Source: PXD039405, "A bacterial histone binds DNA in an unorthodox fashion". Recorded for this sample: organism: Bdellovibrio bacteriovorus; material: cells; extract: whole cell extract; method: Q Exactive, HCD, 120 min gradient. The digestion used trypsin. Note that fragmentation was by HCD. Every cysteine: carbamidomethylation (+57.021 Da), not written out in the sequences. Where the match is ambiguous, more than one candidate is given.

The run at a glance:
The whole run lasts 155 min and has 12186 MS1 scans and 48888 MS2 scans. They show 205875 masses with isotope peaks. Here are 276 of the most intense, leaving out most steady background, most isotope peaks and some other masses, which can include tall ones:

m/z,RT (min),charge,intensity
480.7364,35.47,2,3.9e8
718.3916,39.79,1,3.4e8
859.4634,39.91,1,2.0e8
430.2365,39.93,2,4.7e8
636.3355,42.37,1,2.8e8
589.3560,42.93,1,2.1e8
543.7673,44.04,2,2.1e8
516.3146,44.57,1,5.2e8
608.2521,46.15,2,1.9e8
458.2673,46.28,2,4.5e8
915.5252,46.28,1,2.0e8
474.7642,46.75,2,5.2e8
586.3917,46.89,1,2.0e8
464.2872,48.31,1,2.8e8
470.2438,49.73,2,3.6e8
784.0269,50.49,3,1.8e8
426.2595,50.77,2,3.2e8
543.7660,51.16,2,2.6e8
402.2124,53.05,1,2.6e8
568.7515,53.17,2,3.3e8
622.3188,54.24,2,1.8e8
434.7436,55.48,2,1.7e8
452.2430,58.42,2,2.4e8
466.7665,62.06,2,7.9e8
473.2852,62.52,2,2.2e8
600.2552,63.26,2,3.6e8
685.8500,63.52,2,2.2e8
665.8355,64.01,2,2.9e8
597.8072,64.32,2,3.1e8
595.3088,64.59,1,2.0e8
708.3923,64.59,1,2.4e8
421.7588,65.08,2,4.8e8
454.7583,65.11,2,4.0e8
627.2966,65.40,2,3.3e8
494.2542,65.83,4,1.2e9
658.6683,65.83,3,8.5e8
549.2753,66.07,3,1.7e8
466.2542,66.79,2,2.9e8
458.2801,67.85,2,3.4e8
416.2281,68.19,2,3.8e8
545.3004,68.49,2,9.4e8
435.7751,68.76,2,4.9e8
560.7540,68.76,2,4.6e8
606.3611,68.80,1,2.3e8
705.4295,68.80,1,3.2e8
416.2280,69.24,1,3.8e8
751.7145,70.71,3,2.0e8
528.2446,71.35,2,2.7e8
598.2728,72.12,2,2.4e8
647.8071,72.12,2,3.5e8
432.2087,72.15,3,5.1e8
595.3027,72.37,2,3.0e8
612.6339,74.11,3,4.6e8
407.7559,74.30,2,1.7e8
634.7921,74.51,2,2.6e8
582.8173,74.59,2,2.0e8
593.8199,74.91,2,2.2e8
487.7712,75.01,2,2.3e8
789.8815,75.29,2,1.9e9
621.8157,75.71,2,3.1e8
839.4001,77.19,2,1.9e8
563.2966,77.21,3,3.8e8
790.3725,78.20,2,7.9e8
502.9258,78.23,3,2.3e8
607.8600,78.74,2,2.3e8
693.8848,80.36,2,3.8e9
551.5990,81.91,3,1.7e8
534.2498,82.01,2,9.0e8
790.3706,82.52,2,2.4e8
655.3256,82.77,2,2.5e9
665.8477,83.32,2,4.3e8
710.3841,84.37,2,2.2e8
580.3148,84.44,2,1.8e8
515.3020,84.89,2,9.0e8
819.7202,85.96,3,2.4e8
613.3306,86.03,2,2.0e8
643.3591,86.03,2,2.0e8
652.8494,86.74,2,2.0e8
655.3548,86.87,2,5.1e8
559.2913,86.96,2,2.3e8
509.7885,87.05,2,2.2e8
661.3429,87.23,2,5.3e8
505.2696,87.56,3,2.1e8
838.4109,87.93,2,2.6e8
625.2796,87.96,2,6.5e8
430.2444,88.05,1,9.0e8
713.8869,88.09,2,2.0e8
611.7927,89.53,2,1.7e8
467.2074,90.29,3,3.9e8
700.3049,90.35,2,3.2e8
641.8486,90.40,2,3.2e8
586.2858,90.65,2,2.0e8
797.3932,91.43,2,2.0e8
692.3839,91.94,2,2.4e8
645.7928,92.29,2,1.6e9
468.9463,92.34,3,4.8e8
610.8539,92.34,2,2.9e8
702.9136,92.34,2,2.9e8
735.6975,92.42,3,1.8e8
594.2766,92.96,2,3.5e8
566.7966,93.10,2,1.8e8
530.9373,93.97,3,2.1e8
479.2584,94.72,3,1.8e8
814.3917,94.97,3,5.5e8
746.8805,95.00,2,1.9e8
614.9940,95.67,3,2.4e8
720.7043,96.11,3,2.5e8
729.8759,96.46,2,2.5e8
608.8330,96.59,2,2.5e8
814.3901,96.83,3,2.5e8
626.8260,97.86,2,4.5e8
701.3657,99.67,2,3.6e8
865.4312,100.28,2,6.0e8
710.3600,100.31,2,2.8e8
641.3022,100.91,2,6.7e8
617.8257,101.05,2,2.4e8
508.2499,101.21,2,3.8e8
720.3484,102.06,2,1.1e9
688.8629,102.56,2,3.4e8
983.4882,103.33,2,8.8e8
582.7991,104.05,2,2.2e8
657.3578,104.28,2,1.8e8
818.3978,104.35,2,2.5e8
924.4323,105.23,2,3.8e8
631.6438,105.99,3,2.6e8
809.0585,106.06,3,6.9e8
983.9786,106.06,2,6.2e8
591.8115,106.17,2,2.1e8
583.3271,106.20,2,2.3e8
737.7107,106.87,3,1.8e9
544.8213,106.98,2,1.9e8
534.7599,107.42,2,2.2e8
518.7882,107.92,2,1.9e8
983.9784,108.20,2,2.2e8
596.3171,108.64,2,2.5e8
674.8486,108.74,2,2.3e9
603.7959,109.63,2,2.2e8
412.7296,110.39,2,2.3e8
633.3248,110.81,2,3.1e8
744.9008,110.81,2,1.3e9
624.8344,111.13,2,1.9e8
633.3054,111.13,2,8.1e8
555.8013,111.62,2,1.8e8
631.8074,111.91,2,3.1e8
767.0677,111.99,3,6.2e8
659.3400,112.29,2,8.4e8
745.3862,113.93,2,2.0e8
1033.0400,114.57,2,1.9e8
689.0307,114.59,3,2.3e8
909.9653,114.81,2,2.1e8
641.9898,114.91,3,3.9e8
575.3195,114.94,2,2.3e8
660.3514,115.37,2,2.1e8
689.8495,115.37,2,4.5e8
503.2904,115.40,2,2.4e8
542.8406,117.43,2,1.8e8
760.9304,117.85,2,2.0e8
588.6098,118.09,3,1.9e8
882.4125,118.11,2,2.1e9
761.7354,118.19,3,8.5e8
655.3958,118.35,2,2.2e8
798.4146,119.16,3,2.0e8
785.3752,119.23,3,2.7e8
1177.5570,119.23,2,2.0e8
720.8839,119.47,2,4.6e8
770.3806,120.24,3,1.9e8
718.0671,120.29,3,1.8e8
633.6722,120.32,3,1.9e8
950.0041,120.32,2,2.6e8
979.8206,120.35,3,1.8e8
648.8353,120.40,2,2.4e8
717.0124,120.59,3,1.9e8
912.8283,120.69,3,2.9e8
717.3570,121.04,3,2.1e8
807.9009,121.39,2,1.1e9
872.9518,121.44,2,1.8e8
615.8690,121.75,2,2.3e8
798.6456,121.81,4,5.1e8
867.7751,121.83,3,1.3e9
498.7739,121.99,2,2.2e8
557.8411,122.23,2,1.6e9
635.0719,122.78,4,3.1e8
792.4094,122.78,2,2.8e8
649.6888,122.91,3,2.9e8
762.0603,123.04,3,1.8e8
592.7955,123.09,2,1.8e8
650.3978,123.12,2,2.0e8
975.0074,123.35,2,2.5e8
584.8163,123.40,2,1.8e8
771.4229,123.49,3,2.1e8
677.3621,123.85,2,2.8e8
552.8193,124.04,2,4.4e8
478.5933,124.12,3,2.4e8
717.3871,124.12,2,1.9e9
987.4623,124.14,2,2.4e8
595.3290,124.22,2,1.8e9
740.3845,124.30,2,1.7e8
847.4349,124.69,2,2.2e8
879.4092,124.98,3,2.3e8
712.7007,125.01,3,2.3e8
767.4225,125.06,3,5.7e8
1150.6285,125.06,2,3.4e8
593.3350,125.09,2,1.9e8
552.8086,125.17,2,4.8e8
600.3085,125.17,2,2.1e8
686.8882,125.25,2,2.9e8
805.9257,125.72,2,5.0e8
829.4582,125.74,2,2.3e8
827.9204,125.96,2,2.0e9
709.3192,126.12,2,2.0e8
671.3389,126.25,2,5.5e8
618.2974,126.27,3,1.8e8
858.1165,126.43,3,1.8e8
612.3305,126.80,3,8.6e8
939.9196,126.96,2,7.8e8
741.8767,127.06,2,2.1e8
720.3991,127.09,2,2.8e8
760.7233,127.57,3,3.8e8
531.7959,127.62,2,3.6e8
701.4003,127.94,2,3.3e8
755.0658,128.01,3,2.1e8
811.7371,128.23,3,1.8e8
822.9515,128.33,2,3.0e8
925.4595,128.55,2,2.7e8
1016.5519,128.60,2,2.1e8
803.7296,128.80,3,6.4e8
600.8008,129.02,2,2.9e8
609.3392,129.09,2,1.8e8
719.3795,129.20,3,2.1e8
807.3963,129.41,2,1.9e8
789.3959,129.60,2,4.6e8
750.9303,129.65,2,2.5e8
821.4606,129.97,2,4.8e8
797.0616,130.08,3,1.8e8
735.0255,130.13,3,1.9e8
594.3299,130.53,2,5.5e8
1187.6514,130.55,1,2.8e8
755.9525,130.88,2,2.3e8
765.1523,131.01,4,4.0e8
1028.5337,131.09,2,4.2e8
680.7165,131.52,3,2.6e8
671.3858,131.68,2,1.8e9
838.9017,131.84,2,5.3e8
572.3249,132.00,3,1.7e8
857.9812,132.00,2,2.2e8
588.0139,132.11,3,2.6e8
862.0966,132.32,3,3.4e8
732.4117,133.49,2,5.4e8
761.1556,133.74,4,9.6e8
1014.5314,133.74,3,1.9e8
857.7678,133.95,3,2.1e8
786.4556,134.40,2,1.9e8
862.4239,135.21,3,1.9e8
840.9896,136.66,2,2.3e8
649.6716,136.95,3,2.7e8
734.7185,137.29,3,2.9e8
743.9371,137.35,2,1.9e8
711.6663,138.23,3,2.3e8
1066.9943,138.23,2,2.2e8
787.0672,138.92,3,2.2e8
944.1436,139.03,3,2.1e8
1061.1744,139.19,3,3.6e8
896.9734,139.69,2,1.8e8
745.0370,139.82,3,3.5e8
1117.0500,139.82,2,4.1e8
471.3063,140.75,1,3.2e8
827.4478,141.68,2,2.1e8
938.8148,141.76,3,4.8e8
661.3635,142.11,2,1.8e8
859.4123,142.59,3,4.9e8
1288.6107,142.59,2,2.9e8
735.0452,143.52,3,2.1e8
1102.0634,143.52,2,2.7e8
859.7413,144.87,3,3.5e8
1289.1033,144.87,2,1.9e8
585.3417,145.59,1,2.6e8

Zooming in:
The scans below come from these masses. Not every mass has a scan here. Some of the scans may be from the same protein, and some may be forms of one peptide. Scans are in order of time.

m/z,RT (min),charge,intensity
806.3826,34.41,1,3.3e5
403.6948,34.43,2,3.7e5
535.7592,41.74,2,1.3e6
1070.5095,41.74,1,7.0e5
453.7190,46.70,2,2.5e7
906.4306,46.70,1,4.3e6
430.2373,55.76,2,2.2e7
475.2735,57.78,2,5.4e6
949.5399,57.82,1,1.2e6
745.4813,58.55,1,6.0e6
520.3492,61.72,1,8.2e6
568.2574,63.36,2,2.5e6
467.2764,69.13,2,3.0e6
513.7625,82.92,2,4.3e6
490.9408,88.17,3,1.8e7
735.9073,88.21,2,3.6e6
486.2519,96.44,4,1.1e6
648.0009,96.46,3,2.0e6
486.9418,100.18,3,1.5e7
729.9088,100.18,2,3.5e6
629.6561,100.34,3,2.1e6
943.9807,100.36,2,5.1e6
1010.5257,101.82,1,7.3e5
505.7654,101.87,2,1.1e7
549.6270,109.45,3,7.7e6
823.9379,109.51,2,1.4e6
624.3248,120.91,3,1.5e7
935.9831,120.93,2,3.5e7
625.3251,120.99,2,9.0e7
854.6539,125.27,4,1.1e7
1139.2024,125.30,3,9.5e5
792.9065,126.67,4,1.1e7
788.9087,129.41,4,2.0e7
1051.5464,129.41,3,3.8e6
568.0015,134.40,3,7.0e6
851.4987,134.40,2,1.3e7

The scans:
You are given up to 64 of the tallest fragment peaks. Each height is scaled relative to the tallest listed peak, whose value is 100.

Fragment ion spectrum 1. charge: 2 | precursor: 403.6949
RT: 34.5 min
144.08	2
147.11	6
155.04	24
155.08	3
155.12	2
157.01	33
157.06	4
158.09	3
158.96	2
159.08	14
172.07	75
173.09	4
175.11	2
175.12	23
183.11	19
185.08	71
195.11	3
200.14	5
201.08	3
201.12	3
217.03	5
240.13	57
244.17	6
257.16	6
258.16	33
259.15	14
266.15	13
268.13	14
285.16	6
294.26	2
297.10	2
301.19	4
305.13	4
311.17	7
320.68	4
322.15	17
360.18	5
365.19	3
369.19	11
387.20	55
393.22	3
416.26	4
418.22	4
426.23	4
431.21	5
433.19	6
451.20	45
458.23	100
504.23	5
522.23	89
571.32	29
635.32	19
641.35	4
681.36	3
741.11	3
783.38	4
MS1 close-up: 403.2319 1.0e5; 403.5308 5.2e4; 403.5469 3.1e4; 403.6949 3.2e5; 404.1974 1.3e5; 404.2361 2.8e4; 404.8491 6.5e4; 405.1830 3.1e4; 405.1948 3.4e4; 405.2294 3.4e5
Ion assignments: 144.08 = a2, 155.04 = b2-NH3, 158.09 = y1-NH3, 172.07 = b2, 175.12 = y1, 257.16 = a3, 258.16 = y2-CH4SO, 268.13 = b3-NH3, 285.16 = b3, 305.13 = y2-NH3, 322.15 = y2, 387.20 = y3-CH4SO, 433.19 = y3-H2O, 451.20 = y3, 458.23 = y4-CH4SO, 504.23 = y4-H2O, 522.23 = y4, 571.32 = y5-CH4SO, 635.32 = y5
Candidate sequences:
* GNIAEM(ox)R (near certain)

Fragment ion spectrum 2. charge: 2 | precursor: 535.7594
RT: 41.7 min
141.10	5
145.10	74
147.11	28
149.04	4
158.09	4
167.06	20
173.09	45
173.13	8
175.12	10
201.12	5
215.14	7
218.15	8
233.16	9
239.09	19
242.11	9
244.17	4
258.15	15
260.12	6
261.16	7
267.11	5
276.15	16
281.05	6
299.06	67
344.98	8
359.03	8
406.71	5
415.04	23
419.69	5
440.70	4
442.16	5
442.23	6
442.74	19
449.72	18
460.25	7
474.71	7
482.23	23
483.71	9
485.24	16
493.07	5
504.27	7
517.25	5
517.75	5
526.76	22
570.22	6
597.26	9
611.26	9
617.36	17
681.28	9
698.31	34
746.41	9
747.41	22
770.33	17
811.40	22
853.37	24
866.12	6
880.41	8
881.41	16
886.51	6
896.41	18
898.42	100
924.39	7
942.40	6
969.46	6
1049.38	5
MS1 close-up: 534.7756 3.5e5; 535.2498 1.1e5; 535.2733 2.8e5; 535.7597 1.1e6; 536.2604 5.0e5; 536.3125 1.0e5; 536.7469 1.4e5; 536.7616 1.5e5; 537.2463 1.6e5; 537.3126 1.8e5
Ion assignments: 145.10 = a2, 147.11 = y1, 173.09 = b2, 201.12 = y2-NH3, 215.14 = internal LT, 218.15 = y2, 242.11 = b3-H2O, 260.12 = b3, 440.70 = y9-H2O^2+, 449.72 = y9^2+, 460.25 = y5, 485.24 = y10^2+, 597.26 = y6, 611.26 = b6, 681.28 = y7-NH3, 698.31 = y7, 811.40 = y8, 853.37 = b9, 880.41 = y9-H2O, 881.41 = y9-NH3, 898.42 = y9, 969.46 = y10
Candidate sequences:
* TASLTDAGNAK, carrying a sodium ion in place of a proton (+21.982 Da) at an undetermined site (very likely)

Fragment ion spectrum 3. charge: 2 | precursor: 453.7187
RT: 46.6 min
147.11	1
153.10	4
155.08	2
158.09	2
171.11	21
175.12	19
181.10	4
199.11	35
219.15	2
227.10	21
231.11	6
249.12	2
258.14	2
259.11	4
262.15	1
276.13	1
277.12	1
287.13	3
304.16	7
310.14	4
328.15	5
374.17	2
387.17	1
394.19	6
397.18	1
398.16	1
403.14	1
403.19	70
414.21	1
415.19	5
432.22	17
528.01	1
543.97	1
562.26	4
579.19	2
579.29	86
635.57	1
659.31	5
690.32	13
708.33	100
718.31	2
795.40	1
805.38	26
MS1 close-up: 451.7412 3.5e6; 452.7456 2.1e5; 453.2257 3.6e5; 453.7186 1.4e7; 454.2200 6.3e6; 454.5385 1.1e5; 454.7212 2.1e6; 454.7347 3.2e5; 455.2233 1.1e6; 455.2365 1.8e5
Ion assignments: 158.09 = y1-NH3, 171.11 = a2, 175.12 = y1, 181.10 = b2-H2O, 199.11 = b2, 227.10 = internal PE, 249.12 = internal EF-CO, 259.11 = internal EF-H2O, 276.13 = internal FQ, 277.12 = internal EF, 287.13 = y2-NH3, 304.16 = y2, 310.14 = b3-H2O, 328.15 = b3, 374.17 = internal PEF, 394.19 = y6-H2O^2+, 403.19 = y6^2+, 414.21 = y3-H2O, 415.19 = y3-NH3, 432.22 = y3, 562.26 = y4-NH3, 579.29 = y4, 690.32 = y5-H2O, 708.33 = y5, 805.38 = y6
Candidate sequences:
* TPEFQER (near certain)

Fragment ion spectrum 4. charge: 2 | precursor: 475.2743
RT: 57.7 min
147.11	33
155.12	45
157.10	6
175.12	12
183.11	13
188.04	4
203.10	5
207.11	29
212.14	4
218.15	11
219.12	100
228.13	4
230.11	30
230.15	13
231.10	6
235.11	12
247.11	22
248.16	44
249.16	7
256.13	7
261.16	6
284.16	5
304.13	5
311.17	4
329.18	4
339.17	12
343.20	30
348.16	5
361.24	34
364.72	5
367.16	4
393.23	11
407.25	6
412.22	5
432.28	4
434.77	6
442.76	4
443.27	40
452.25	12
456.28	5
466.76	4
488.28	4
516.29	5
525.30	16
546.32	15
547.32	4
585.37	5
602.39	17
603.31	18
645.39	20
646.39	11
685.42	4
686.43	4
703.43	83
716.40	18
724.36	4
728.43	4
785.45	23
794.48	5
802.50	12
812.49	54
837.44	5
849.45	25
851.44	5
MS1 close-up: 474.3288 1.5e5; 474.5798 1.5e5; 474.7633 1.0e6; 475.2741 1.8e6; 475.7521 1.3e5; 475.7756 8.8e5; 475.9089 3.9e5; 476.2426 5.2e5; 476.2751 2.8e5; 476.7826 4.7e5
Ion assignments: 147.11 = y1, 183.11 = b2-CH4SO, 219.12 = a2, 230.15 = y2-H2O, 247.11 = b2, 248.16 = y2, 284.16 = b3-CH4SO, 311.17 = internal VTQ-H2O, 329.18 = internal VTQ, 343.20 = internal TQI, 348.16 = b3, 361.24 = y3, 443.27 = p-CH4SO^2+, 456.28 = internal TQIL, 466.76 = p-NH3^2+, 525.30 = b5-CH4SO, 585.37 = y5-NH3, 602.39 = y5, 685.42 = y6-H2O, 703.43 = y6, 802.50 = y7
Candidate sequences:
* M(ox)VTQILTK (near certain)

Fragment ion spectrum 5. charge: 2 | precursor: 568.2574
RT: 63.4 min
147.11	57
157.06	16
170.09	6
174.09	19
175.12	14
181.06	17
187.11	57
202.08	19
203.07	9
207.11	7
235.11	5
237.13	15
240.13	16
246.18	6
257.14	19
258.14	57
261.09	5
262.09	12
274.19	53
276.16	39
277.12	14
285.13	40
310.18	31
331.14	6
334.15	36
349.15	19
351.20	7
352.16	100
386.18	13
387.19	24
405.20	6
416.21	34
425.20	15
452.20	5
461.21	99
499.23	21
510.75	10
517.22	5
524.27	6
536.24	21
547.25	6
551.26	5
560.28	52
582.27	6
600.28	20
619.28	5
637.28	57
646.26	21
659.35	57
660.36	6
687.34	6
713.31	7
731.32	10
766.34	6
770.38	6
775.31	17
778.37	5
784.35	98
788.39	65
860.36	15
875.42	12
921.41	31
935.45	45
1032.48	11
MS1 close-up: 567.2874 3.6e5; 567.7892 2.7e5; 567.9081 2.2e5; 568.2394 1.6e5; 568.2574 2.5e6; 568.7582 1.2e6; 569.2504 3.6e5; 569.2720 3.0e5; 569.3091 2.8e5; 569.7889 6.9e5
Ion assignments: 147.11 = y1, 187.11 = a2, 237.13 = internal VH, 257.14 = internal HF-CO, 258.14 = y2-H2O, 261.09 = internal ME, 276.16 = y2, 285.13 = internal HF, 334.15 = b3-H2O, 352.16 = b3, 386.18 = internal HFT, 387.19 = y3-H2O, 405.20 = y3, 452.20 = y7-H2O^2+, 461.21 = y7^2+, 499.23 = b4, 510.75 = y8^2+, 517.22 = internal HFTM, 536.24 = y4, 582.27 = b5-H2O, 600.28 = b5, 619.28 = y5-H2O, 637.28 = y5, 713.31 = b6-H2O, 731.32 = b6, 766.34 = y6-H2O, 784.35 = y6, 860.36 = b7, 921.41 = y7
Candidate sequences:
* DVHFTMEEK (near certain)

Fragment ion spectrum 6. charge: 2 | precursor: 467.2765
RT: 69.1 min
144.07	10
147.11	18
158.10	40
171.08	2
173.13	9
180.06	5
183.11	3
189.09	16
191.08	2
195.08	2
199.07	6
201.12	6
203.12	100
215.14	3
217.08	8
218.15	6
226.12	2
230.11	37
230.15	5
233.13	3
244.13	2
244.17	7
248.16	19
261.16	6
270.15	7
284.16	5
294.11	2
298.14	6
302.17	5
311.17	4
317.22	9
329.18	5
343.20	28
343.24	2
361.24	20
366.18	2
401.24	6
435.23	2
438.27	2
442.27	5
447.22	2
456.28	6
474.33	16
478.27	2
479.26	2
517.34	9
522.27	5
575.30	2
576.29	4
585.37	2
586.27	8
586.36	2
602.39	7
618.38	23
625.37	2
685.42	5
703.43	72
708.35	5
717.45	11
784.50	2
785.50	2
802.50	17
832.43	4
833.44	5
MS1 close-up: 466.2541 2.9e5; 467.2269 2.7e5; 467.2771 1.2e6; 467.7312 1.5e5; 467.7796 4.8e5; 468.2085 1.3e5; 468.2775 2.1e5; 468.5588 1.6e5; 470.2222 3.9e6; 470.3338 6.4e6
Relative to scan 4, the neutral mass is about 16.00 Da lighter. Shared peaks include that scan's y1, y2, y3, y5, y6 and y7.
Ion assignments: 147.11 = y1, 173.13 = internal VT-CO, 183.11 = internal VT-H2O, 201.12 = internal VT, 203.12 = a2, 215.14 = internal LT, 230.11 = internal TQ, 230.15 = y2-H2O, 248.16 = y2, 311.17 = internal VTQ-H2O, 329.18 = internal VTQ, 343.20 = internal TQI, 343.24 = y3-H2O, 361.24 = y3, 442.27 = internal VTQI, 456.28 = internal TQIL, 474.33 = y4, 602.39 = y5, 685.42 = y6-H2O, 703.43 = y6, 784.50 = y7-H2O, 802.50 = y7
Candidate sequences:
* MVTQILTK (near certain)
Probably mixed in: DTVTSIVAK, 2+, precursor 467.27. Ions: 217.08 = b2, 218.15 = y2, 317.22 = y3, 517.34 = y5, 618.38 = y6, 717.45 = y7

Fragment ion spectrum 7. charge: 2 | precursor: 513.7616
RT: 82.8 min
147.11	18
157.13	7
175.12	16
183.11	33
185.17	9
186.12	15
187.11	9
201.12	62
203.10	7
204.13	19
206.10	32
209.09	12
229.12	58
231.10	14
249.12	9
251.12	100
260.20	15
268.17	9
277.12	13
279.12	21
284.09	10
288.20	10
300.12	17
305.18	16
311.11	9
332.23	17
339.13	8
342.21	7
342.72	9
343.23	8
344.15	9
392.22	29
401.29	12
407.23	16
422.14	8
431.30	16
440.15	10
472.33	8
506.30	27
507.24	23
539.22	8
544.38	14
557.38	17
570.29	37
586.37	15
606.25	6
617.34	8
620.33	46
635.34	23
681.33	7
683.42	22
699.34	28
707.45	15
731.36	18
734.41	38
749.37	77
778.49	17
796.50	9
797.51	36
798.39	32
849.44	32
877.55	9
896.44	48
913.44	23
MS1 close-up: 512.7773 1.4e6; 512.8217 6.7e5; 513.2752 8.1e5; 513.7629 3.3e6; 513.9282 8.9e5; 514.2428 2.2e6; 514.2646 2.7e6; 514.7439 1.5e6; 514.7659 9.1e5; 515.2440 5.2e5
Ion assignments: 147.11 = y1, 201.12 = a2, 229.12 = b2, 260.20 = y2, 343.23 = y3-CH4SO, 344.15 = internal DVE, 407.23 = y3, 422.14 = internal EYM(ox)-H2O, 440.15 = internal EYM(ox), 506.30 = y4-CH4SO, 539.22 = internal VEYM(ox), 570.29 = y4, 635.34 = y5-CH4SO, 681.33 = y5-H2O, 699.34 = y5, 734.41 = y6-CH4SO, 849.44 = y7-CH4SO, 913.44 = y7
Candidate sequences:
* LDVEYM(ox)IK (near certain)
Probably mixed in: MFELDSTGK, 2+, precursor 514.24. Ions: 204.13 = y2, 279.12 = b2, 305.18 = y3, 392.22 = y4, 507.24 = y5, 620.33 = y6, 749.37 = y7, 896.44 = y8

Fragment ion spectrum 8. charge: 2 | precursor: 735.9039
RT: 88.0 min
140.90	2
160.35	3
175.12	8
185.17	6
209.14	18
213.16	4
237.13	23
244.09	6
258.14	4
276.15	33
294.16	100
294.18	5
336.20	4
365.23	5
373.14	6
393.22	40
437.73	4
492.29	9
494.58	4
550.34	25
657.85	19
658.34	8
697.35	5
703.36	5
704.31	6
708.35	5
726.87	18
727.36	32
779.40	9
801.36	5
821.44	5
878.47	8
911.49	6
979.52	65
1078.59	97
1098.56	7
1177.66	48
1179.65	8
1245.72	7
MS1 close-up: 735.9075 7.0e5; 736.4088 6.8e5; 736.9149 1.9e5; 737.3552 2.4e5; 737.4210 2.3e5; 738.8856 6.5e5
Ion assignments: 175.12 = y1, 185.17 = internal LV-CO, 209.14 = internal VH-CO, 213.16 = internal LV, 237.13 = internal VH, 276.15 = b3-H2O, 294.16 = b3, 336.20 = internal VHV, 365.23 = a4, 393.22 = b4, 492.29 = b5, 550.34 = y4, 657.85 = y11^2+, 779.40 = y6, 878.47 = y7, 979.52 = y8, 1078.59 = y9, 1177.66 = y10
Candidate sequences:
* GVHVVTVNDYLVR (near certain)

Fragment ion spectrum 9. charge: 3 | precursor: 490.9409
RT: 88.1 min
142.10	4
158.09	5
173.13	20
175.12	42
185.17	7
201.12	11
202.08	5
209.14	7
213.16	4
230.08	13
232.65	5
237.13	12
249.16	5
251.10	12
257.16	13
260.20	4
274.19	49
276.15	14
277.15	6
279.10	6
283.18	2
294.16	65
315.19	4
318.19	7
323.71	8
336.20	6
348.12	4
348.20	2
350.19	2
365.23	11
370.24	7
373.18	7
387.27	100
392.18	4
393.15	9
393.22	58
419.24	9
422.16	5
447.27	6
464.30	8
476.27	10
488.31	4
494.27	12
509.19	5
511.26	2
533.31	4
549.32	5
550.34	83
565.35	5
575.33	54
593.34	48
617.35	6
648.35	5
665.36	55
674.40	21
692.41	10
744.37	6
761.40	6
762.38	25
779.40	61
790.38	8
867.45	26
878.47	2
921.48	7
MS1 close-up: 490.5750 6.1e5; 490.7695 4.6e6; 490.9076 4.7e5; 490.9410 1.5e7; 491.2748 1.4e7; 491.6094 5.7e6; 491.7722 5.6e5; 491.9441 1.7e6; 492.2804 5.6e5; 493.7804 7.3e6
The same neutral mass as scan 8, at another charge and at about the same time. The peaks in common include scan 8's b3, b4, y1, y4, y6 and y7.
Ion assignments: 158.09 = y1-NH3, 173.13 = internal VT-CO, 175.12 = y1, 185.17 = internal LV-CO, 201.12 = internal VT, 202.08 = internal ND-CO, 209.14 = internal VH-CO, 213.16 = internal LV, 230.08 = internal ND, 237.13 = internal VH, 249.16 = internal YL-CO, 251.10 = internal DY-CO, 257.16 = y2-NH3, 274.19 = y2, 276.15 = b3-H2O, 277.15 = internal YL, 279.10 = internal DY, 294.16 = b3, 336.20 = internal VHV, 365.23 = a4, 370.24 = y3-NH3, 387.27 = y3, 392.18 = internal DYL, 393.22 = b4, 533.31 = y4-NH3, 550.34 = y4, 565.35 = a6, 575.33 = b6-H2O, 593.34 = b6, 665.36 = y5, 674.40 = b7-H2O, 692.41 = b7, 761.40 = y6-H2O, 762.38 = y6-NH3, 779.40 = y6, 878.47 = y7, 921.48 = b9
Candidate sequences:
* GVHVVTVNDYLVR (near certain)

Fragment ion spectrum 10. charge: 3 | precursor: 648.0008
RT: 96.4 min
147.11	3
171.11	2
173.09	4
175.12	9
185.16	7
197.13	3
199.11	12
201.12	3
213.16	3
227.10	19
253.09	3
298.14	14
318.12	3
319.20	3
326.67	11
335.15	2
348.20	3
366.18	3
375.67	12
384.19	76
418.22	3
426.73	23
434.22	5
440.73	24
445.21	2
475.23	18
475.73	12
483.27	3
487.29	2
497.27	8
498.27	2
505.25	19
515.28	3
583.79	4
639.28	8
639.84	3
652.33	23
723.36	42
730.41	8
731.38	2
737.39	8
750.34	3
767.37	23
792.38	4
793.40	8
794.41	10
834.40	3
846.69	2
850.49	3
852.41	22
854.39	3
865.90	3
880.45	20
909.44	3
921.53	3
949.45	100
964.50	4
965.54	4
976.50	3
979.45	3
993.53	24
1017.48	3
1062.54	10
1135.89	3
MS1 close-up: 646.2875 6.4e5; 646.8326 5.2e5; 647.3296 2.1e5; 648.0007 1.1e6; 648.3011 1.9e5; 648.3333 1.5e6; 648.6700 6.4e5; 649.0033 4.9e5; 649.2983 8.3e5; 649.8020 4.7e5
Ion assignments: 171.11 = internal AV, 175.12 = y1, 199.11 = internal PE-CO, 201.12 = internal TV, 227.10 = internal PE, 253.09 = internal HD, 298.14 = b3-NH3, 318.12 = y2-NH3, 326.67 = b6^2+, 335.15 = y2, 366.18 = internal HDI, 375.67 = b7-NH3^2+, 384.19 = b7^2+, 434.22 = y3, 440.73 = b8^2+, 475.23 = y8^2+, 497.27 = b9^2+, 505.25 = y4, 515.28 = b5, 652.33 = y5, 723.36 = y6, 750.34 = b7-NH3, 767.37 = b7, 834.40 = y7-H2O, 852.41 = y7, 880.45 = b8, 949.45 = y8, 965.54 = a9, 976.50 = b9-NH3, 993.53 = b9, 1062.54 = y9
Candidate sequences:
* KGETVHDILPEAFAVCR (near certain)

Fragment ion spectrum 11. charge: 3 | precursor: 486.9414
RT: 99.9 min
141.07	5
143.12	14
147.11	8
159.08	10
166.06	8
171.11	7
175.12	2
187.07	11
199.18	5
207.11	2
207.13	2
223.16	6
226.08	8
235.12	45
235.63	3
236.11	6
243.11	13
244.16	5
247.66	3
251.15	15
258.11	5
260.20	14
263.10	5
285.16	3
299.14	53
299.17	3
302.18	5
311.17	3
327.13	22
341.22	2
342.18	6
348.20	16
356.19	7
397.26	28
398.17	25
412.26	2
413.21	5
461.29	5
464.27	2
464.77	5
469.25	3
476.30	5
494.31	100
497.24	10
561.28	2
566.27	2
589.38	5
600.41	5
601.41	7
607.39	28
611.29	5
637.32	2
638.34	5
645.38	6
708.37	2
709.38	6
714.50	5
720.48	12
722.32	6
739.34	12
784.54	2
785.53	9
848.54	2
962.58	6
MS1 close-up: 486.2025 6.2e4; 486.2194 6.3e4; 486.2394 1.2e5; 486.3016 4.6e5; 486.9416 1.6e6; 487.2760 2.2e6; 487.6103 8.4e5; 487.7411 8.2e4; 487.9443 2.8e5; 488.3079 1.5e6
Ion assignments: 143.12 = internal AV-CO, 147.11 = y1, 171.11 = internal AV, 207.13 = internal PH-CO, 223.16 = internal HL-CO, 235.12 = internal PH, 243.11 = internal NQ, 247.66 = y4^2+, 251.15 = internal HL, 260.20 = y2, 285.16 = internal AVN, 299.14 = a2, 327.13 = b2, 342.18 = internal VNQ, 348.20 = internal IPH, 356.19 = internal NQI, 397.26 = y3, 398.17 = b3, 413.21 = internal AVNQ, 461.29 = internal IIPH, 469.25 = a4, 476.30 = y4-H2O, 494.31 = y4, 497.24 = b4, 607.39 = y5, 611.29 = b5, 720.48 = y6, 722.32 = b6-NH3, 739.34 = b6, 848.54 = y7, 962.58 = y8
Candidate sequences:
* YYAVNQIIPHLK (near certain)

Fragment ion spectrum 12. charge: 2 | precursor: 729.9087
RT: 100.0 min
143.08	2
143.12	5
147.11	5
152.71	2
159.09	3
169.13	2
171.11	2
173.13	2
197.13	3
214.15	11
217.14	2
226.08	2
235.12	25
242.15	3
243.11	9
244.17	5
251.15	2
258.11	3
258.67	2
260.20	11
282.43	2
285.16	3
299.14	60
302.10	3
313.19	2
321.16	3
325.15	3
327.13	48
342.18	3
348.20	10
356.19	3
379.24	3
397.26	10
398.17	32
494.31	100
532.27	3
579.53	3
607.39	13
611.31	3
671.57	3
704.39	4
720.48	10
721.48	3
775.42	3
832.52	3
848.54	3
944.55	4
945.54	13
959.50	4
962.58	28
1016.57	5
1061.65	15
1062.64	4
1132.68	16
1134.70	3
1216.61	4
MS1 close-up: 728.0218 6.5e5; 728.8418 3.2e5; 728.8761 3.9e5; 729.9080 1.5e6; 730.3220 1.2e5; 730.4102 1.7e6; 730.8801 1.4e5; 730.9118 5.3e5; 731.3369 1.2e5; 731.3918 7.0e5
The same neutral mass as scan 11, in a different charge state and at about the same time. The peaks in common include that scan's y1, y2, y3, y4, y5, y6, y7 and y8.
Ion assignments: 143.12 = internal AV-CO, 147.11 = y1, 171.11 = internal AV, 214.15 = internal QI-CO, 235.12 = internal PH, 242.15 = internal QI, 243.11 = internal NQ, 251.15 = internal HL, 260.20 = y2, 285.16 = internal AVN, 299.14 = a2, 327.13 = b2, 342.18 = internal VNQ, 348.20 = internal IPH, 356.19 = internal NQI, 379.24 = y3-H2O, 397.26 = y3, 398.17 = b3, 494.31 = y4, 607.39 = y5, 720.48 = y6, 848.54 = y7, 945.54 = y8-NH3, 962.58 = y8, 1061.65 = y9, 1132.68 = y10
Candidate sequences:
* YYAVNQIIPHLK (near certain)

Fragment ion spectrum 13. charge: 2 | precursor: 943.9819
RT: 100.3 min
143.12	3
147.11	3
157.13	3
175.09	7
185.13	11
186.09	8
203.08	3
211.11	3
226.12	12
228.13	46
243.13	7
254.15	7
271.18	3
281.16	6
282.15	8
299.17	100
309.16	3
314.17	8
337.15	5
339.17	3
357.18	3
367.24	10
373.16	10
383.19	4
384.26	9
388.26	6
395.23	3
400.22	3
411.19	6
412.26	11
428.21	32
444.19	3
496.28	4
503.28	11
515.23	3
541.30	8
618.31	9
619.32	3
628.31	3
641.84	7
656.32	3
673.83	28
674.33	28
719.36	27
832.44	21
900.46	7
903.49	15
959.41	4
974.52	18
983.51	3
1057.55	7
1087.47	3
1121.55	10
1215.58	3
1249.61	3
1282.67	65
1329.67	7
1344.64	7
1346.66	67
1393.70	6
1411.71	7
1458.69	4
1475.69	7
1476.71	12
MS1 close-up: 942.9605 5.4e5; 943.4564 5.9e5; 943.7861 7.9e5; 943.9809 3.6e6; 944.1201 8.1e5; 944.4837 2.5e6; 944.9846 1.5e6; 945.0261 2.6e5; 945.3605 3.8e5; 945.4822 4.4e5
Ion assignments: 147.11 = y1, 157.13 = internal AL-CO, 185.13 = internal AL, 186.09 = internal NA, 211.11 = b2-NH3, 226.12 = internal PQ, 228.13 = b2, 243.13 = internal LE, 271.18 = a3, 281.16 = b3-H2O, 282.15 = b3-NH3, 299.17 = b3, 314.17 = internal ALE, 357.18 = internal DQL, 373.16 = internal PQM(ox), 384.26 = a4, 388.26 = y3, 395.23 = b4-NH3, 412.26 = b4, 428.21 = internal NALE, 444.19 = internal PQM(ox)A, 503.28 = y4, 515.23 = internal PQM(ox)AA, 541.30 = b5, 618.31 = y5, 628.31 = internal PQM(ox)AAL, 641.84 = y12-CH4SO^2+, 673.83 = y12^2+, 674.33 = y12^2+ isotope, 719.36 = y6, 832.44 = y7, 903.49 = y8, 974.52 = y9, 1057.55 = y10-CH4SO, 1121.55 = y10, 1249.61 = y11, 1282.67 = y12-CH4SO, 1346.66 = y12, 1411.71 = y13-CH4SO, 1458.69 = y13-NH3, 1475.69 = y13, 1476.71 = y13 isotope
Candidate sequences:
* INALEPQM(ox)AALTDDQLK (near certain)

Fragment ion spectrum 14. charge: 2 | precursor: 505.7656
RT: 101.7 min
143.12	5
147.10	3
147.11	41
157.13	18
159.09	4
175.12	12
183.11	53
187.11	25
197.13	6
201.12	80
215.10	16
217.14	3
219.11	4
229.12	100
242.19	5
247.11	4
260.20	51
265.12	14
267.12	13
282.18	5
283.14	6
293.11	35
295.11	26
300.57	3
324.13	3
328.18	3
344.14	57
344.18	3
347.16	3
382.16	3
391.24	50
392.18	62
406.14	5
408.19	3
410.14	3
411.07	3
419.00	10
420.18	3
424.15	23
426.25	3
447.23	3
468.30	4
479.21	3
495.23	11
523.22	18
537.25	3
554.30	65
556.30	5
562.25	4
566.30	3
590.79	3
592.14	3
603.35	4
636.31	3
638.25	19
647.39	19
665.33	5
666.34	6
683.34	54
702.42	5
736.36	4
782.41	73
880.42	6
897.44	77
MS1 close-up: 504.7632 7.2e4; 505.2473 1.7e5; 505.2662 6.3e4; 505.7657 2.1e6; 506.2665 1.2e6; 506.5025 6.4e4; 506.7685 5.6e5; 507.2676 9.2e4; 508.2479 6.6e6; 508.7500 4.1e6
Compared with scan 7, this peptide measures about 15.99 Da lighter. Shared peaks include that scan's b2, y1 and y2. Shifted by that mass: scan 7's y3 to 391.24, y4 to 554.30, y5 to 683.34, y7 to 897.44.
Ion assignments: 147.11 = y1, 187.11 = internal DV-CO, 201.12 = a2, 215.10 = internal DV, 229.12 = b2, 242.19 = y2-H2O, 260.20 = y2, 265.12 = internal EY-CO, 267.12 = internal YM-CO, 293.11 = internal EY, 295.11 = internal YM, 328.18 = b3, 344.14 = internal DVE, 391.24 = y3, 392.18 = internal VEY, 406.14 = internal EYM-H2O, 408.19 = internal YMI, 424.15 = internal EYM, 523.22 = internal VEYM, 554.30 = y4, 665.33 = y5-H2O, 683.34 = y5, 782.41 = y6, 880.42 = y7-NH3, 897.44 = y7
Candidate sequences:
* LDVEYMIK (near certain)

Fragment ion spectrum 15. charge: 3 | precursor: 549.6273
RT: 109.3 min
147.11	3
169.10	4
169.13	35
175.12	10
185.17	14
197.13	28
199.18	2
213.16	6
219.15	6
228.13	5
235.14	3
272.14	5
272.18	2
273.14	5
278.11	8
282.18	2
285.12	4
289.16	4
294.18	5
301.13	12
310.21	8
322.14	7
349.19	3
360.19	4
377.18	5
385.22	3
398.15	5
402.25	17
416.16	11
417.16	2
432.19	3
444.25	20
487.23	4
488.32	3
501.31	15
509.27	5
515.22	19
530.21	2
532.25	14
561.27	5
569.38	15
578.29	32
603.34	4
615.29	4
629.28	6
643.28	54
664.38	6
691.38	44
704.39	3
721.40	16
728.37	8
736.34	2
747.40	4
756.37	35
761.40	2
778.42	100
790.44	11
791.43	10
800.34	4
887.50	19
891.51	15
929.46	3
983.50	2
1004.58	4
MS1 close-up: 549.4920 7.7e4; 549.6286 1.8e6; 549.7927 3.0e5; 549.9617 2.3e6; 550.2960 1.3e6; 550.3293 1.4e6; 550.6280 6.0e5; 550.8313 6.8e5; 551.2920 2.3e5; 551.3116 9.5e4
Ion assignments: 175.12 = y1, 185.17 = internal VL-CO, 213.16 = internal VL, 228.13 = internal VQ, 272.14 = y2-NH3, 273.14 = a2, 278.11 = internal GGY, 289.16 = y2, 301.13 = b2, 322.14 = b5^2+, 377.18 = internal GGYV, 385.22 = y3-NH3, 398.15 = b3-H2O, 402.25 = y3, 416.16 = b3, 487.23 = a4, 501.31 = y4, 515.22 = b4, 615.29 = a5, 643.28 = b5, 664.38 = y5, 721.40 = y6, 728.37 = b13-NH3^2+, 756.37 = b6, 761.40 = y7-NH3, 778.42 = y7, 891.51 = y8, 983.50 = b9, 1004.58 = y9
Candidate sequences:
* HYDVQLIGGYVLNR (near certain)

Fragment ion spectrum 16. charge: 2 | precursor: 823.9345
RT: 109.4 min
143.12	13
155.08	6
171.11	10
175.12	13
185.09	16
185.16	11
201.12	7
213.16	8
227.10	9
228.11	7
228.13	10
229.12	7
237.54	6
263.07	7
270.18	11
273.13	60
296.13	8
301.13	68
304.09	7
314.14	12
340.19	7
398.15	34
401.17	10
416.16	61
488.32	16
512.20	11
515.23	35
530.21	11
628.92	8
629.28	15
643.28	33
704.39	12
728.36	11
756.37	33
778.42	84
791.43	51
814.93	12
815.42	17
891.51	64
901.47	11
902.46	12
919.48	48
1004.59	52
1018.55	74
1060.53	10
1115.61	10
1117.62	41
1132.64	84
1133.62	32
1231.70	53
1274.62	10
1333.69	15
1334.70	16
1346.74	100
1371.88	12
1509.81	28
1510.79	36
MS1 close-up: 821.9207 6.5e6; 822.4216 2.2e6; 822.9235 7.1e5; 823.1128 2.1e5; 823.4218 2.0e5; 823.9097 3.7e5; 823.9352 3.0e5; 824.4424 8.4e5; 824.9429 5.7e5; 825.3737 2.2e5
The same neutral mass as scan 15, at another charge and at about the same time. Shared peaks include scan 15's b3, b4, b5, b6, y1, y7, y8 and y9.
Ion assignments: 143.12 = internal IG-CO, 171.11 = internal IG, 175.12 = y1, 185.16 = internal VL-CO, 213.16 = internal VL, 228.13 = internal VQ, 273.13 = a2, 301.13 = b2, 398.15 = b3-H2O, 416.16 = b3, 515.23 = b4, 643.28 = b5, 728.36 = b13-NH3^2+, 756.37 = b6, 778.42 = y7, 814.93 = p-H2O^2+, 815.42 = p-NH3^2+, 891.51 = y8, 1004.59 = y9, 1115.61 = y10-NH3, 1132.64 = y10, 1231.70 = y11, 1346.74 = y12, 1509.81 = y13
Candidate sequences:
* HYDVQLIGGYVLNR (near certain)

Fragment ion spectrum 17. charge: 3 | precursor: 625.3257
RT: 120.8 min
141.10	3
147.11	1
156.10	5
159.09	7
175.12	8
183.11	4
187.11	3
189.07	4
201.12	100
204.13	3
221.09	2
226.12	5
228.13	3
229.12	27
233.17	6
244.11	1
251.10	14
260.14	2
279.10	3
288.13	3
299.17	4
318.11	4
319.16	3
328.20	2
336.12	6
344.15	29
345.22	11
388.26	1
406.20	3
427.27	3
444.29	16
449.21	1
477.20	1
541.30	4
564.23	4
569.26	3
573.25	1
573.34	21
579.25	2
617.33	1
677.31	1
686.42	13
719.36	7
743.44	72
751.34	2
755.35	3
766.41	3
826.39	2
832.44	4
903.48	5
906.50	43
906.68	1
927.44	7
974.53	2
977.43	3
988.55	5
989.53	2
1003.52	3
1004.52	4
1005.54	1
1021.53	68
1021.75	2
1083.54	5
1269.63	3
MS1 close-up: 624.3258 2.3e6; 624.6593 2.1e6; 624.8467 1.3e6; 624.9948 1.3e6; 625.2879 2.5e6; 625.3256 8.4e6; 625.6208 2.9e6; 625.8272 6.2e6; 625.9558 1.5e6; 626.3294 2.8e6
Ion assignments: 147.11 = y1, 228.13 = b2, 299.17 = b3, 388.26 = y3, 541.30 = b5, 719.36 = y6, 766.41 = b7, 832.44 = y7, 903.48 = y8, 974.53 = y9
Candidate sequences:
* INALEPQMAALTDDQLK as its M+3 isotope (very likely)

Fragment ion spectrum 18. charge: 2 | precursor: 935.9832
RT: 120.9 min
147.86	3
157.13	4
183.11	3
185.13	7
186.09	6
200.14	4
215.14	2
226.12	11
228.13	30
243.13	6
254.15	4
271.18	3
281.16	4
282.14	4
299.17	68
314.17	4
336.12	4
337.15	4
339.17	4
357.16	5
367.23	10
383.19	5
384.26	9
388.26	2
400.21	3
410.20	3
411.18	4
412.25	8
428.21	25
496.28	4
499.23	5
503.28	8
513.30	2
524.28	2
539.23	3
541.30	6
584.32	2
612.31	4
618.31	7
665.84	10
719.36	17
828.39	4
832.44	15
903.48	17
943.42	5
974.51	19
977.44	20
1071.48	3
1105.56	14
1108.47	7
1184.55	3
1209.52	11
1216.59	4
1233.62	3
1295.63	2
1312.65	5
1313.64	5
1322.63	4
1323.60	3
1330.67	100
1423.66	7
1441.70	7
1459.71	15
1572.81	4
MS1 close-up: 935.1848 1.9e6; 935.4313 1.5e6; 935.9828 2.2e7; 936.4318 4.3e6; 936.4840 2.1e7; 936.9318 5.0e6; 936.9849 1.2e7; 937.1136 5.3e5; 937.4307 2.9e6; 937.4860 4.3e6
Compared with scan 13, the neutral mass is about 16.00 Da lighter. Recurring here: that scan's b5, y3, y4, y5, y6, y7, y8 and y9. Moved by the same mass, divided by the ion's charge: that scan's y10 to 1105.56, y11 to 1233.62, y12 to 1330.67, y12^2+ to 665.84, y13 to 1459.71.
Ion assignments: 157.13 = internal AL-CO, 185.13 = internal AL, 186.09 = internal NA, 200.14 = a2, 215.14 = internal LT, 226.12 = internal PQ, 228.13 = b2, 243.13 = internal LE, 271.18 = a3, 281.16 = b3-H2O, 282.14 = b3-NH3, 299.17 = b3, 314.17 = internal ALE, 357.16 = internal PQM, 384.26 = a4, 388.26 = y3, 412.25 = b4, 428.21 = internal NALE, 499.23 = internal PQMAA, 503.28 = y4, 513.30 = a5, 524.28 = b5-NH3, 541.30 = b5, 612.31 = internal PQMAAL, 618.31 = y5, 665.84 = y12^2+, 719.36 = y6, 832.44 = y7, 903.48 = y8, 974.51 = y9, 1105.56 = y10, 1216.59 = y11-NH3, 1233.62 = y11, 1312.65 = y12-H2O, 1313.64 = y12-NH3, 1330.67 = y12, 1441.70 = y13-H2O, 1459.71 = y13, 1572.81 = y14
Candidate sequences:
* INALEPQMAALTDDQLK (near certain)
Probably mixed in: GYDITLTMPETMSQER, 2+, precursor 936.43. Ions: 336.12 = b3, 977.44 = y8, 1108.47 = y9, 1209.52 = y10, 1423.66 = y12

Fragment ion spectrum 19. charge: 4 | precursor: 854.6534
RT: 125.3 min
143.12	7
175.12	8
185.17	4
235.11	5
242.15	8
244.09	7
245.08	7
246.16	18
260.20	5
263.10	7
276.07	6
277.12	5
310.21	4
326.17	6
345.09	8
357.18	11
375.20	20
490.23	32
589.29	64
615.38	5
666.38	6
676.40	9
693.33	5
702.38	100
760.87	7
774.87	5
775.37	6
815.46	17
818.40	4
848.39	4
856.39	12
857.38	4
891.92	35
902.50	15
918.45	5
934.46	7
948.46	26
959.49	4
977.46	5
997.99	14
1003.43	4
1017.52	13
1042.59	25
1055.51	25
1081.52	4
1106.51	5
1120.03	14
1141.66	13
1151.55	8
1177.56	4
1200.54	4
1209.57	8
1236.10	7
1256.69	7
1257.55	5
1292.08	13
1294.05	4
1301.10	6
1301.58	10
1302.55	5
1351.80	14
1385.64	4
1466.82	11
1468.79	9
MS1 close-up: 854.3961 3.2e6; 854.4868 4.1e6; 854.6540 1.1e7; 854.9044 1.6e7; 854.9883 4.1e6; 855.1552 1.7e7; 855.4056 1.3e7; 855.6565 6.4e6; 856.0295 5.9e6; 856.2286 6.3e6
Ion assignments: 175.12 = y1, 235.11 = a2, 245.08 = internal DE, 246.16 = y2, 263.10 = b2, 276.07 = internal CD, 375.20 = y3, 490.23 = b4, 589.29 = y5, 693.33 = b11^2+, 702.38 = y6, 774.87 = b12^2+, 775.37 = b12^2+ isotope, 815.46 = y7, 856.39 = b13^2+, 891.92 = b14^2+, 902.50 = y8, 948.46 = b15^2+, 997.99 = b16^2+, 1017.52 = y9, 1055.51 = b17^2+, 1120.03 = b18^2+, 1151.55 = b9, 1177.56 = y10, 1257.55 = b20^2+
Candidate sequences:
* FDLNDYVQRPHYYAIVDECDSILVDEAR (near certain)

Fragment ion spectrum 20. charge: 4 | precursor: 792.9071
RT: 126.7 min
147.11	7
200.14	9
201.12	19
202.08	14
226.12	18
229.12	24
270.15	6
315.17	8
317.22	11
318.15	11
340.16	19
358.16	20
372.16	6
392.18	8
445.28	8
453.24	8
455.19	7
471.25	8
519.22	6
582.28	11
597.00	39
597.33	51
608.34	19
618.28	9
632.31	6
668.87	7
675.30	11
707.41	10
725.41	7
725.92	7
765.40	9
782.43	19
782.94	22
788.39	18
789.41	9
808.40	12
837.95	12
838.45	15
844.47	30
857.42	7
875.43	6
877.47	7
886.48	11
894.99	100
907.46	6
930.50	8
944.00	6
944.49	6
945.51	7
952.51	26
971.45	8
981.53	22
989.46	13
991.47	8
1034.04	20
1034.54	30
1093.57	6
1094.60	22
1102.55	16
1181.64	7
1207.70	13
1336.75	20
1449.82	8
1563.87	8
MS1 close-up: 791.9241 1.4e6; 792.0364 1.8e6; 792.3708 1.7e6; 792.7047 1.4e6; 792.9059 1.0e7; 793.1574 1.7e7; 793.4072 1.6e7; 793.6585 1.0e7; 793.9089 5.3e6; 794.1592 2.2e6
Ion assignments: 147.11 = y1, 201.12 = a2, 202.08 = internal SN, 226.12 = internal PQ, 229.12 = b2, 315.17 = internal LSN, 317.22 = y3, 318.15 = internal LM(ox)G, 340.16 = internal PQN, 358.16 = b3, 392.18 = internal LYD, 445.28 = y4, 453.24 = internal PQNI, 455.19 = internal DPQN, 471.25 = b4, 582.28 = internal PQNIE, 597.00 = y15^3+, 597.33 = y15^3+ isotope, 608.34 = y5, 618.28 = b5, 668.87 = y11^2+, 675.30 = b6, 707.41 = y6, 725.41 = y12^2+, 725.92 = y12^2+ isotope, 765.40 = y19^3+, 782.43 = y13^2+, 782.94 = y13^2+ isotope, 788.39 = b7, 837.95 = y14-NH3^2+, 838.45 = y14-NH3^2+ isotope, 844.47 = y7, 875.43 = b8, 886.48 = y15-NH3^2+, 894.99 = y15^2+, 944.00 = y16-NH3^2+, 952.51 = y16^2+, 971.45 = b9-H2O, 981.53 = y8, 989.46 = b9, 1034.04 = y17^2+, 1034.54 = y17^2+ isotope, 1094.60 = y9, 1102.55 = b10, 1207.70 = y10, 1336.75 = y11, 1449.82 = y12, 1563.87 = y13
Candidate sequences:
* VEELM(ox)GLSNLYDPQNIEILHHVYQGLK (near certain)

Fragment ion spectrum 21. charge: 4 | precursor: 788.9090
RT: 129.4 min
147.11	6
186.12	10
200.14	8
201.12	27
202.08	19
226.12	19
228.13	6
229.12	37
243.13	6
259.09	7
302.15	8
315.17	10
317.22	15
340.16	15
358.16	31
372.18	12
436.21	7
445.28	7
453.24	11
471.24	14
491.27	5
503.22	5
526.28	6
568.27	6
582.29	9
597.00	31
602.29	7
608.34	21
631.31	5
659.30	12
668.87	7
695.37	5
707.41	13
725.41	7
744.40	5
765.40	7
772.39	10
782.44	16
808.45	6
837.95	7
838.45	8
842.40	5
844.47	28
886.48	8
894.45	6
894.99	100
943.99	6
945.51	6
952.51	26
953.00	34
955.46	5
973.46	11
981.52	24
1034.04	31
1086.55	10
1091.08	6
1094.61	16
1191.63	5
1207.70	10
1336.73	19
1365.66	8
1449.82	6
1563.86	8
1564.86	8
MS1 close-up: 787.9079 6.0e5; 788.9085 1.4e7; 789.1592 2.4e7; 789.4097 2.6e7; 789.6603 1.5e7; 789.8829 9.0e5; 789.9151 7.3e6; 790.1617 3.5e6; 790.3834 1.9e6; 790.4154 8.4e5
Relative to scan 20, the neutral mass is about 15.99 Da lighter. Shared peaks include scan 20's y12^2+, y13, y13^2+, y15^2+, y15^3+, y16^2+, y17^2+ and y19^3+. Shifted by that mass: that scan's b5 to 602.29, b6 to 659.30, b7 to 772.39, b9 to 973.46, b10 to 1086.55.
Ion assignments: 147.11 = y1, 200.14 = internal NL-CO, 201.12 = a2, 202.08 = internal SN, 226.12 = internal PQ, 228.13 = internal NL, 229.12 = b2, 243.13 = internal EL, 259.09 = internal EE, 302.15 = internal LMG, 315.17 = internal LSN, 317.22 = y3, 340.16 = internal PQN, 358.16 = b3, 372.18 = internal EEL, 445.28 = y4, 453.24 = internal PQNI, 471.24 = b4, 491.27 = y8^2+, 582.29 = internal PQNIE, 597.00 = y15^3+, 602.29 = b5, 608.34 = y5, 631.31 = a6, 659.30 = b6, 668.87 = y11^2+, 695.37 = internal PQNIEI, 707.41 = y6, 725.41 = y12^2+, 744.40 = a7, 765.40 = y19^3+, 772.39 = b7, 782.44 = y13^2+, 837.95 = y14-NH3^2+, 838.45 = y14-NH3^2+ isotope, 844.47 = y7, 886.48 = y15-NH3^2+, 894.99 = y15^2+, 943.99 = y16-NH3^2+, 952.51 = y16^2+, 953.00 = y16^2+ isotope, 955.46 = b9-H2O, 973.46 = b9, 981.52 = y8, 1034.04 = y17^2+, 1086.55 = b10, 1094.61 = y9, 1207.70 = y10, 1336.73 = y11, 1449.82 = y12, 1563.86 = y13, 1564.86 = y13 isotope
Candidate sequences:
* VEELMGLSNLYDPQNIEILHHVYQGLK (near certain)

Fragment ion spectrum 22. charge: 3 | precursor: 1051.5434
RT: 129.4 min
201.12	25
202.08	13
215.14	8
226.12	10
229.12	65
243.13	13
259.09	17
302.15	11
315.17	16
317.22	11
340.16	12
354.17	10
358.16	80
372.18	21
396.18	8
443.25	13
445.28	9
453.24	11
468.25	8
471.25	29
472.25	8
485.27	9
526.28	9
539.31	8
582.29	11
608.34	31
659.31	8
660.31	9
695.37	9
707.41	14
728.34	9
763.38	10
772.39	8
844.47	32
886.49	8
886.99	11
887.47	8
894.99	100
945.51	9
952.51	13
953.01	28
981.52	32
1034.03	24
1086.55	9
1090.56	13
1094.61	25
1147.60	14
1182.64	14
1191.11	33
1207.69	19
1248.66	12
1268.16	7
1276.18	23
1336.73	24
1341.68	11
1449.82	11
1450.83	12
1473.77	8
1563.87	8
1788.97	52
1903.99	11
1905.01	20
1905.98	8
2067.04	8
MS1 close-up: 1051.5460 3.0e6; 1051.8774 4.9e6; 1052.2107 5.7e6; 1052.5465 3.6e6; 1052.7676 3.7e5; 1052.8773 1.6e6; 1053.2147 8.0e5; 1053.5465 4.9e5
The same neutral mass as scan 21, in a different charge state and at about the same time. Shared peaks include that scan's y9, y10, y11, y12, y13, y15^2+, y16^2+ and y17^2+.
Ion assignments: 201.12 = a2, 202.08 = internal SN, 215.14 = internal EL-CO, 226.12 = internal PQ, 229.12 = b2, 243.13 = internal EL, 259.09 = internal EE, 302.15 = internal LMG, 315.17 = internal LSN, 317.22 = y3, 340.16 = internal PQN, 354.17 = internal EEL-H2O, 358.16 = b3, 372.18 = internal EEL, 443.25 = a4, 445.28 = y4, 453.24 = b4-H2O, 471.25 = b4, 582.29 = internal PQNIE, 608.34 = y5, 659.31 = b6, 695.37 = internal PQNIEI, 707.41 = y6, 772.39 = b7, 844.47 = y7, 886.49 = y15-NH3^2+, 886.99 = y15-NH3^2+ isotope, 894.99 = y15^2+, 952.51 = y16^2+, 953.01 = y16^2+ isotope, 981.52 = y8, 1034.03 = y17^2+, 1086.55 = b10, 1090.56 = y18^2+, 1094.61 = y9, 1147.60 = y19^2+, 1191.11 = y20^2+, 1207.69 = y10, 1276.18 = y22^2+, 1336.73 = y11, 1341.68 = y23^2+, 1449.82 = y12, 1450.83 = y12 isotope, 1563.87 = y13, 1788.97 = y15, 1903.99 = y16, 1905.01 = y16 isotope, 2067.04 = y17
Candidate sequences:
* VEELMGLSNLYDPQNIEILHHVYQGLK (near certain)

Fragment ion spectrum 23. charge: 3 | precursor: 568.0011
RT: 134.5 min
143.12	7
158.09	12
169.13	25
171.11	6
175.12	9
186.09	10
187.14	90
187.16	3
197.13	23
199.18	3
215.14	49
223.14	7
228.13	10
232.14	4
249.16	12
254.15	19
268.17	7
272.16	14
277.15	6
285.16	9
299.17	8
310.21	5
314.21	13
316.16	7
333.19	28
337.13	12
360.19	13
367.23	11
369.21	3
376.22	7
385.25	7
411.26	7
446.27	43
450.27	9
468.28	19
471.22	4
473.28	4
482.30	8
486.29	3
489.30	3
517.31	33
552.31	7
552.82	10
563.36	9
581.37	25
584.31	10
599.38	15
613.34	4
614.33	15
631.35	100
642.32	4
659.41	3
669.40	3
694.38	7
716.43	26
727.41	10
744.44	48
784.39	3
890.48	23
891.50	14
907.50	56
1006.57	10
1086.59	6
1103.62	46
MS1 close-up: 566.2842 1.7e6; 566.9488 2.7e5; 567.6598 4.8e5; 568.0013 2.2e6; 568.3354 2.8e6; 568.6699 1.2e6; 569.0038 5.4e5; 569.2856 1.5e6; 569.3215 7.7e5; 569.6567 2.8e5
Ion assignments: 143.12 = internal VA-CO, 158.09 = y1-NH3, 171.11 = internal VA, 175.12 = y1, 186.09 = internal NA, 187.14 = a2, 197.13 = b2-H2O, 215.14 = b2, 228.13 = internal LN, 232.14 = y2, 249.16 = internal YL-CO, 254.15 = internal VAT-H2O, 272.16 = internal VAT, 277.15 = internal YL, 299.17 = internal LNA, 314.21 = b3, 316.16 = y3-NH3, 333.19 = y3, 360.19 = internal PVY, 367.23 = b4-H2O, 376.22 = internal VYL, 385.25 = b4, 411.26 = internal TLPV, 446.27 = y4, 468.28 = b5-H2O, 473.28 = internal LPVY, 486.29 = b5, 517.31 = y5, 552.31 = y10^2+, 552.82 = y10^2+ isotope, 581.37 = b6-H2O, 599.38 = b6, 613.34 = y6-H2O, 614.33 = y6-NH3, 631.35 = y6, 727.41 = y7-NH3, 744.44 = y7, 907.50 = y8, 1006.57 = y9, 1086.59 = y10-NH3, 1103.62 = y10
Candidate sequences:
* TLVATLPVYLNALTGR (near certain)

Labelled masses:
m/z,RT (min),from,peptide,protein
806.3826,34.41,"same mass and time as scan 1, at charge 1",GNIAEM(ox)R,secA
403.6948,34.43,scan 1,GNIAEM(ox)R,secA
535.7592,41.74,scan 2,TASLTDAGNAK + a sodium ion in place of a proton (+21.982 Da) (site open),secA
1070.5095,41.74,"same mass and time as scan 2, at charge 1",TASLTDAGNAK with a sodium ion in place of a proton (+21.982 Da); the site is not settled,secA
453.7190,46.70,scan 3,TPEFQER,secA
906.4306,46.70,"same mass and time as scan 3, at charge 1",TPEFQER,secA
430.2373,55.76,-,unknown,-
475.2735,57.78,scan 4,M(ox)VTQILTK,secA
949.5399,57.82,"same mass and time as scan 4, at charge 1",M(ox)VTQILTK,secA
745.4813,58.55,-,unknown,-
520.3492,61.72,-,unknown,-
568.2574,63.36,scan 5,DVHFTMEEK,secA
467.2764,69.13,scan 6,MVTQILTK,secA
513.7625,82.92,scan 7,LDVEYM(ox)IK,secA
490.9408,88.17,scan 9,GVHVVTVNDYLVR,secA
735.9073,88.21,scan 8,GVHVVTVNDYLVR,secA
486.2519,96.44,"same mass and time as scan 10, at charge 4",KGETVHDILPEAFAVCR,secA
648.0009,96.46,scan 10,KGETVHDILPEAFAVCR,secA
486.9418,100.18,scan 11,YYAVNQIIPHLK,secA
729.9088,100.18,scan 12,YYAVNQIIPHLK,secA
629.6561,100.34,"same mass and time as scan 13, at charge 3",INALEPQM(ox)AALTDDQLK,secA
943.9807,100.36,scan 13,INALEPQM(ox)AALTDDQLK,secA
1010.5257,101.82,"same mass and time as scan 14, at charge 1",LDVEYMIK,secA
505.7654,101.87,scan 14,LDVEYMIK,secA
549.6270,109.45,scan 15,HYDVQLIGGYVLNR,secA
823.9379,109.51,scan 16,HYDVQLIGGYVLNR,secA
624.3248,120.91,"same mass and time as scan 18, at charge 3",INALEPQMAALTDDQLK,secA
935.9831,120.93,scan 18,INALEPQMAALTDDQLK,secA
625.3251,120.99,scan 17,INALEPQMAALTDDQLK as its M+3 isotope,secA
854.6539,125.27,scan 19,FDLNDYVQRPHYYAIVDECDSILVDEAR,secA
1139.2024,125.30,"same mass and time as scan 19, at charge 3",FDLNDYVQRPHYYAIVDECDSILVDEAR,secA
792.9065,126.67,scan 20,VEELM(ox)GLSNLYDPQNIEILHHVYQGLK,secA
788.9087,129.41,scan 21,VEELMGLSNLYDPQNIEILHHVYQGLK,secA
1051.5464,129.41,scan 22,VEELMGLSNLYDPQNIEILHHVYQGLK,secA
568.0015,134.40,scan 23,TLVATLPVYLNALTGR,secA
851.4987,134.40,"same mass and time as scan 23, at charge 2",TLVATLPVYLNALTGR,secA

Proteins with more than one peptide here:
- Scans 1, 2, 3, 4, 5, 6, 7, 8, 9, 10, 11, 12, 13, 14, 15, 16, 17, 18, 19, 20, 21, 22 and 23: 14 peptides of Protein translocase subunit SecA (secA, Q6MR29). These scans cover residues 1-8, 28-44, 47-53, 56-72, 83-103, 109-137, 193-220, 236-247, 249-257, 260-297 and 304-311 of its 889 residues.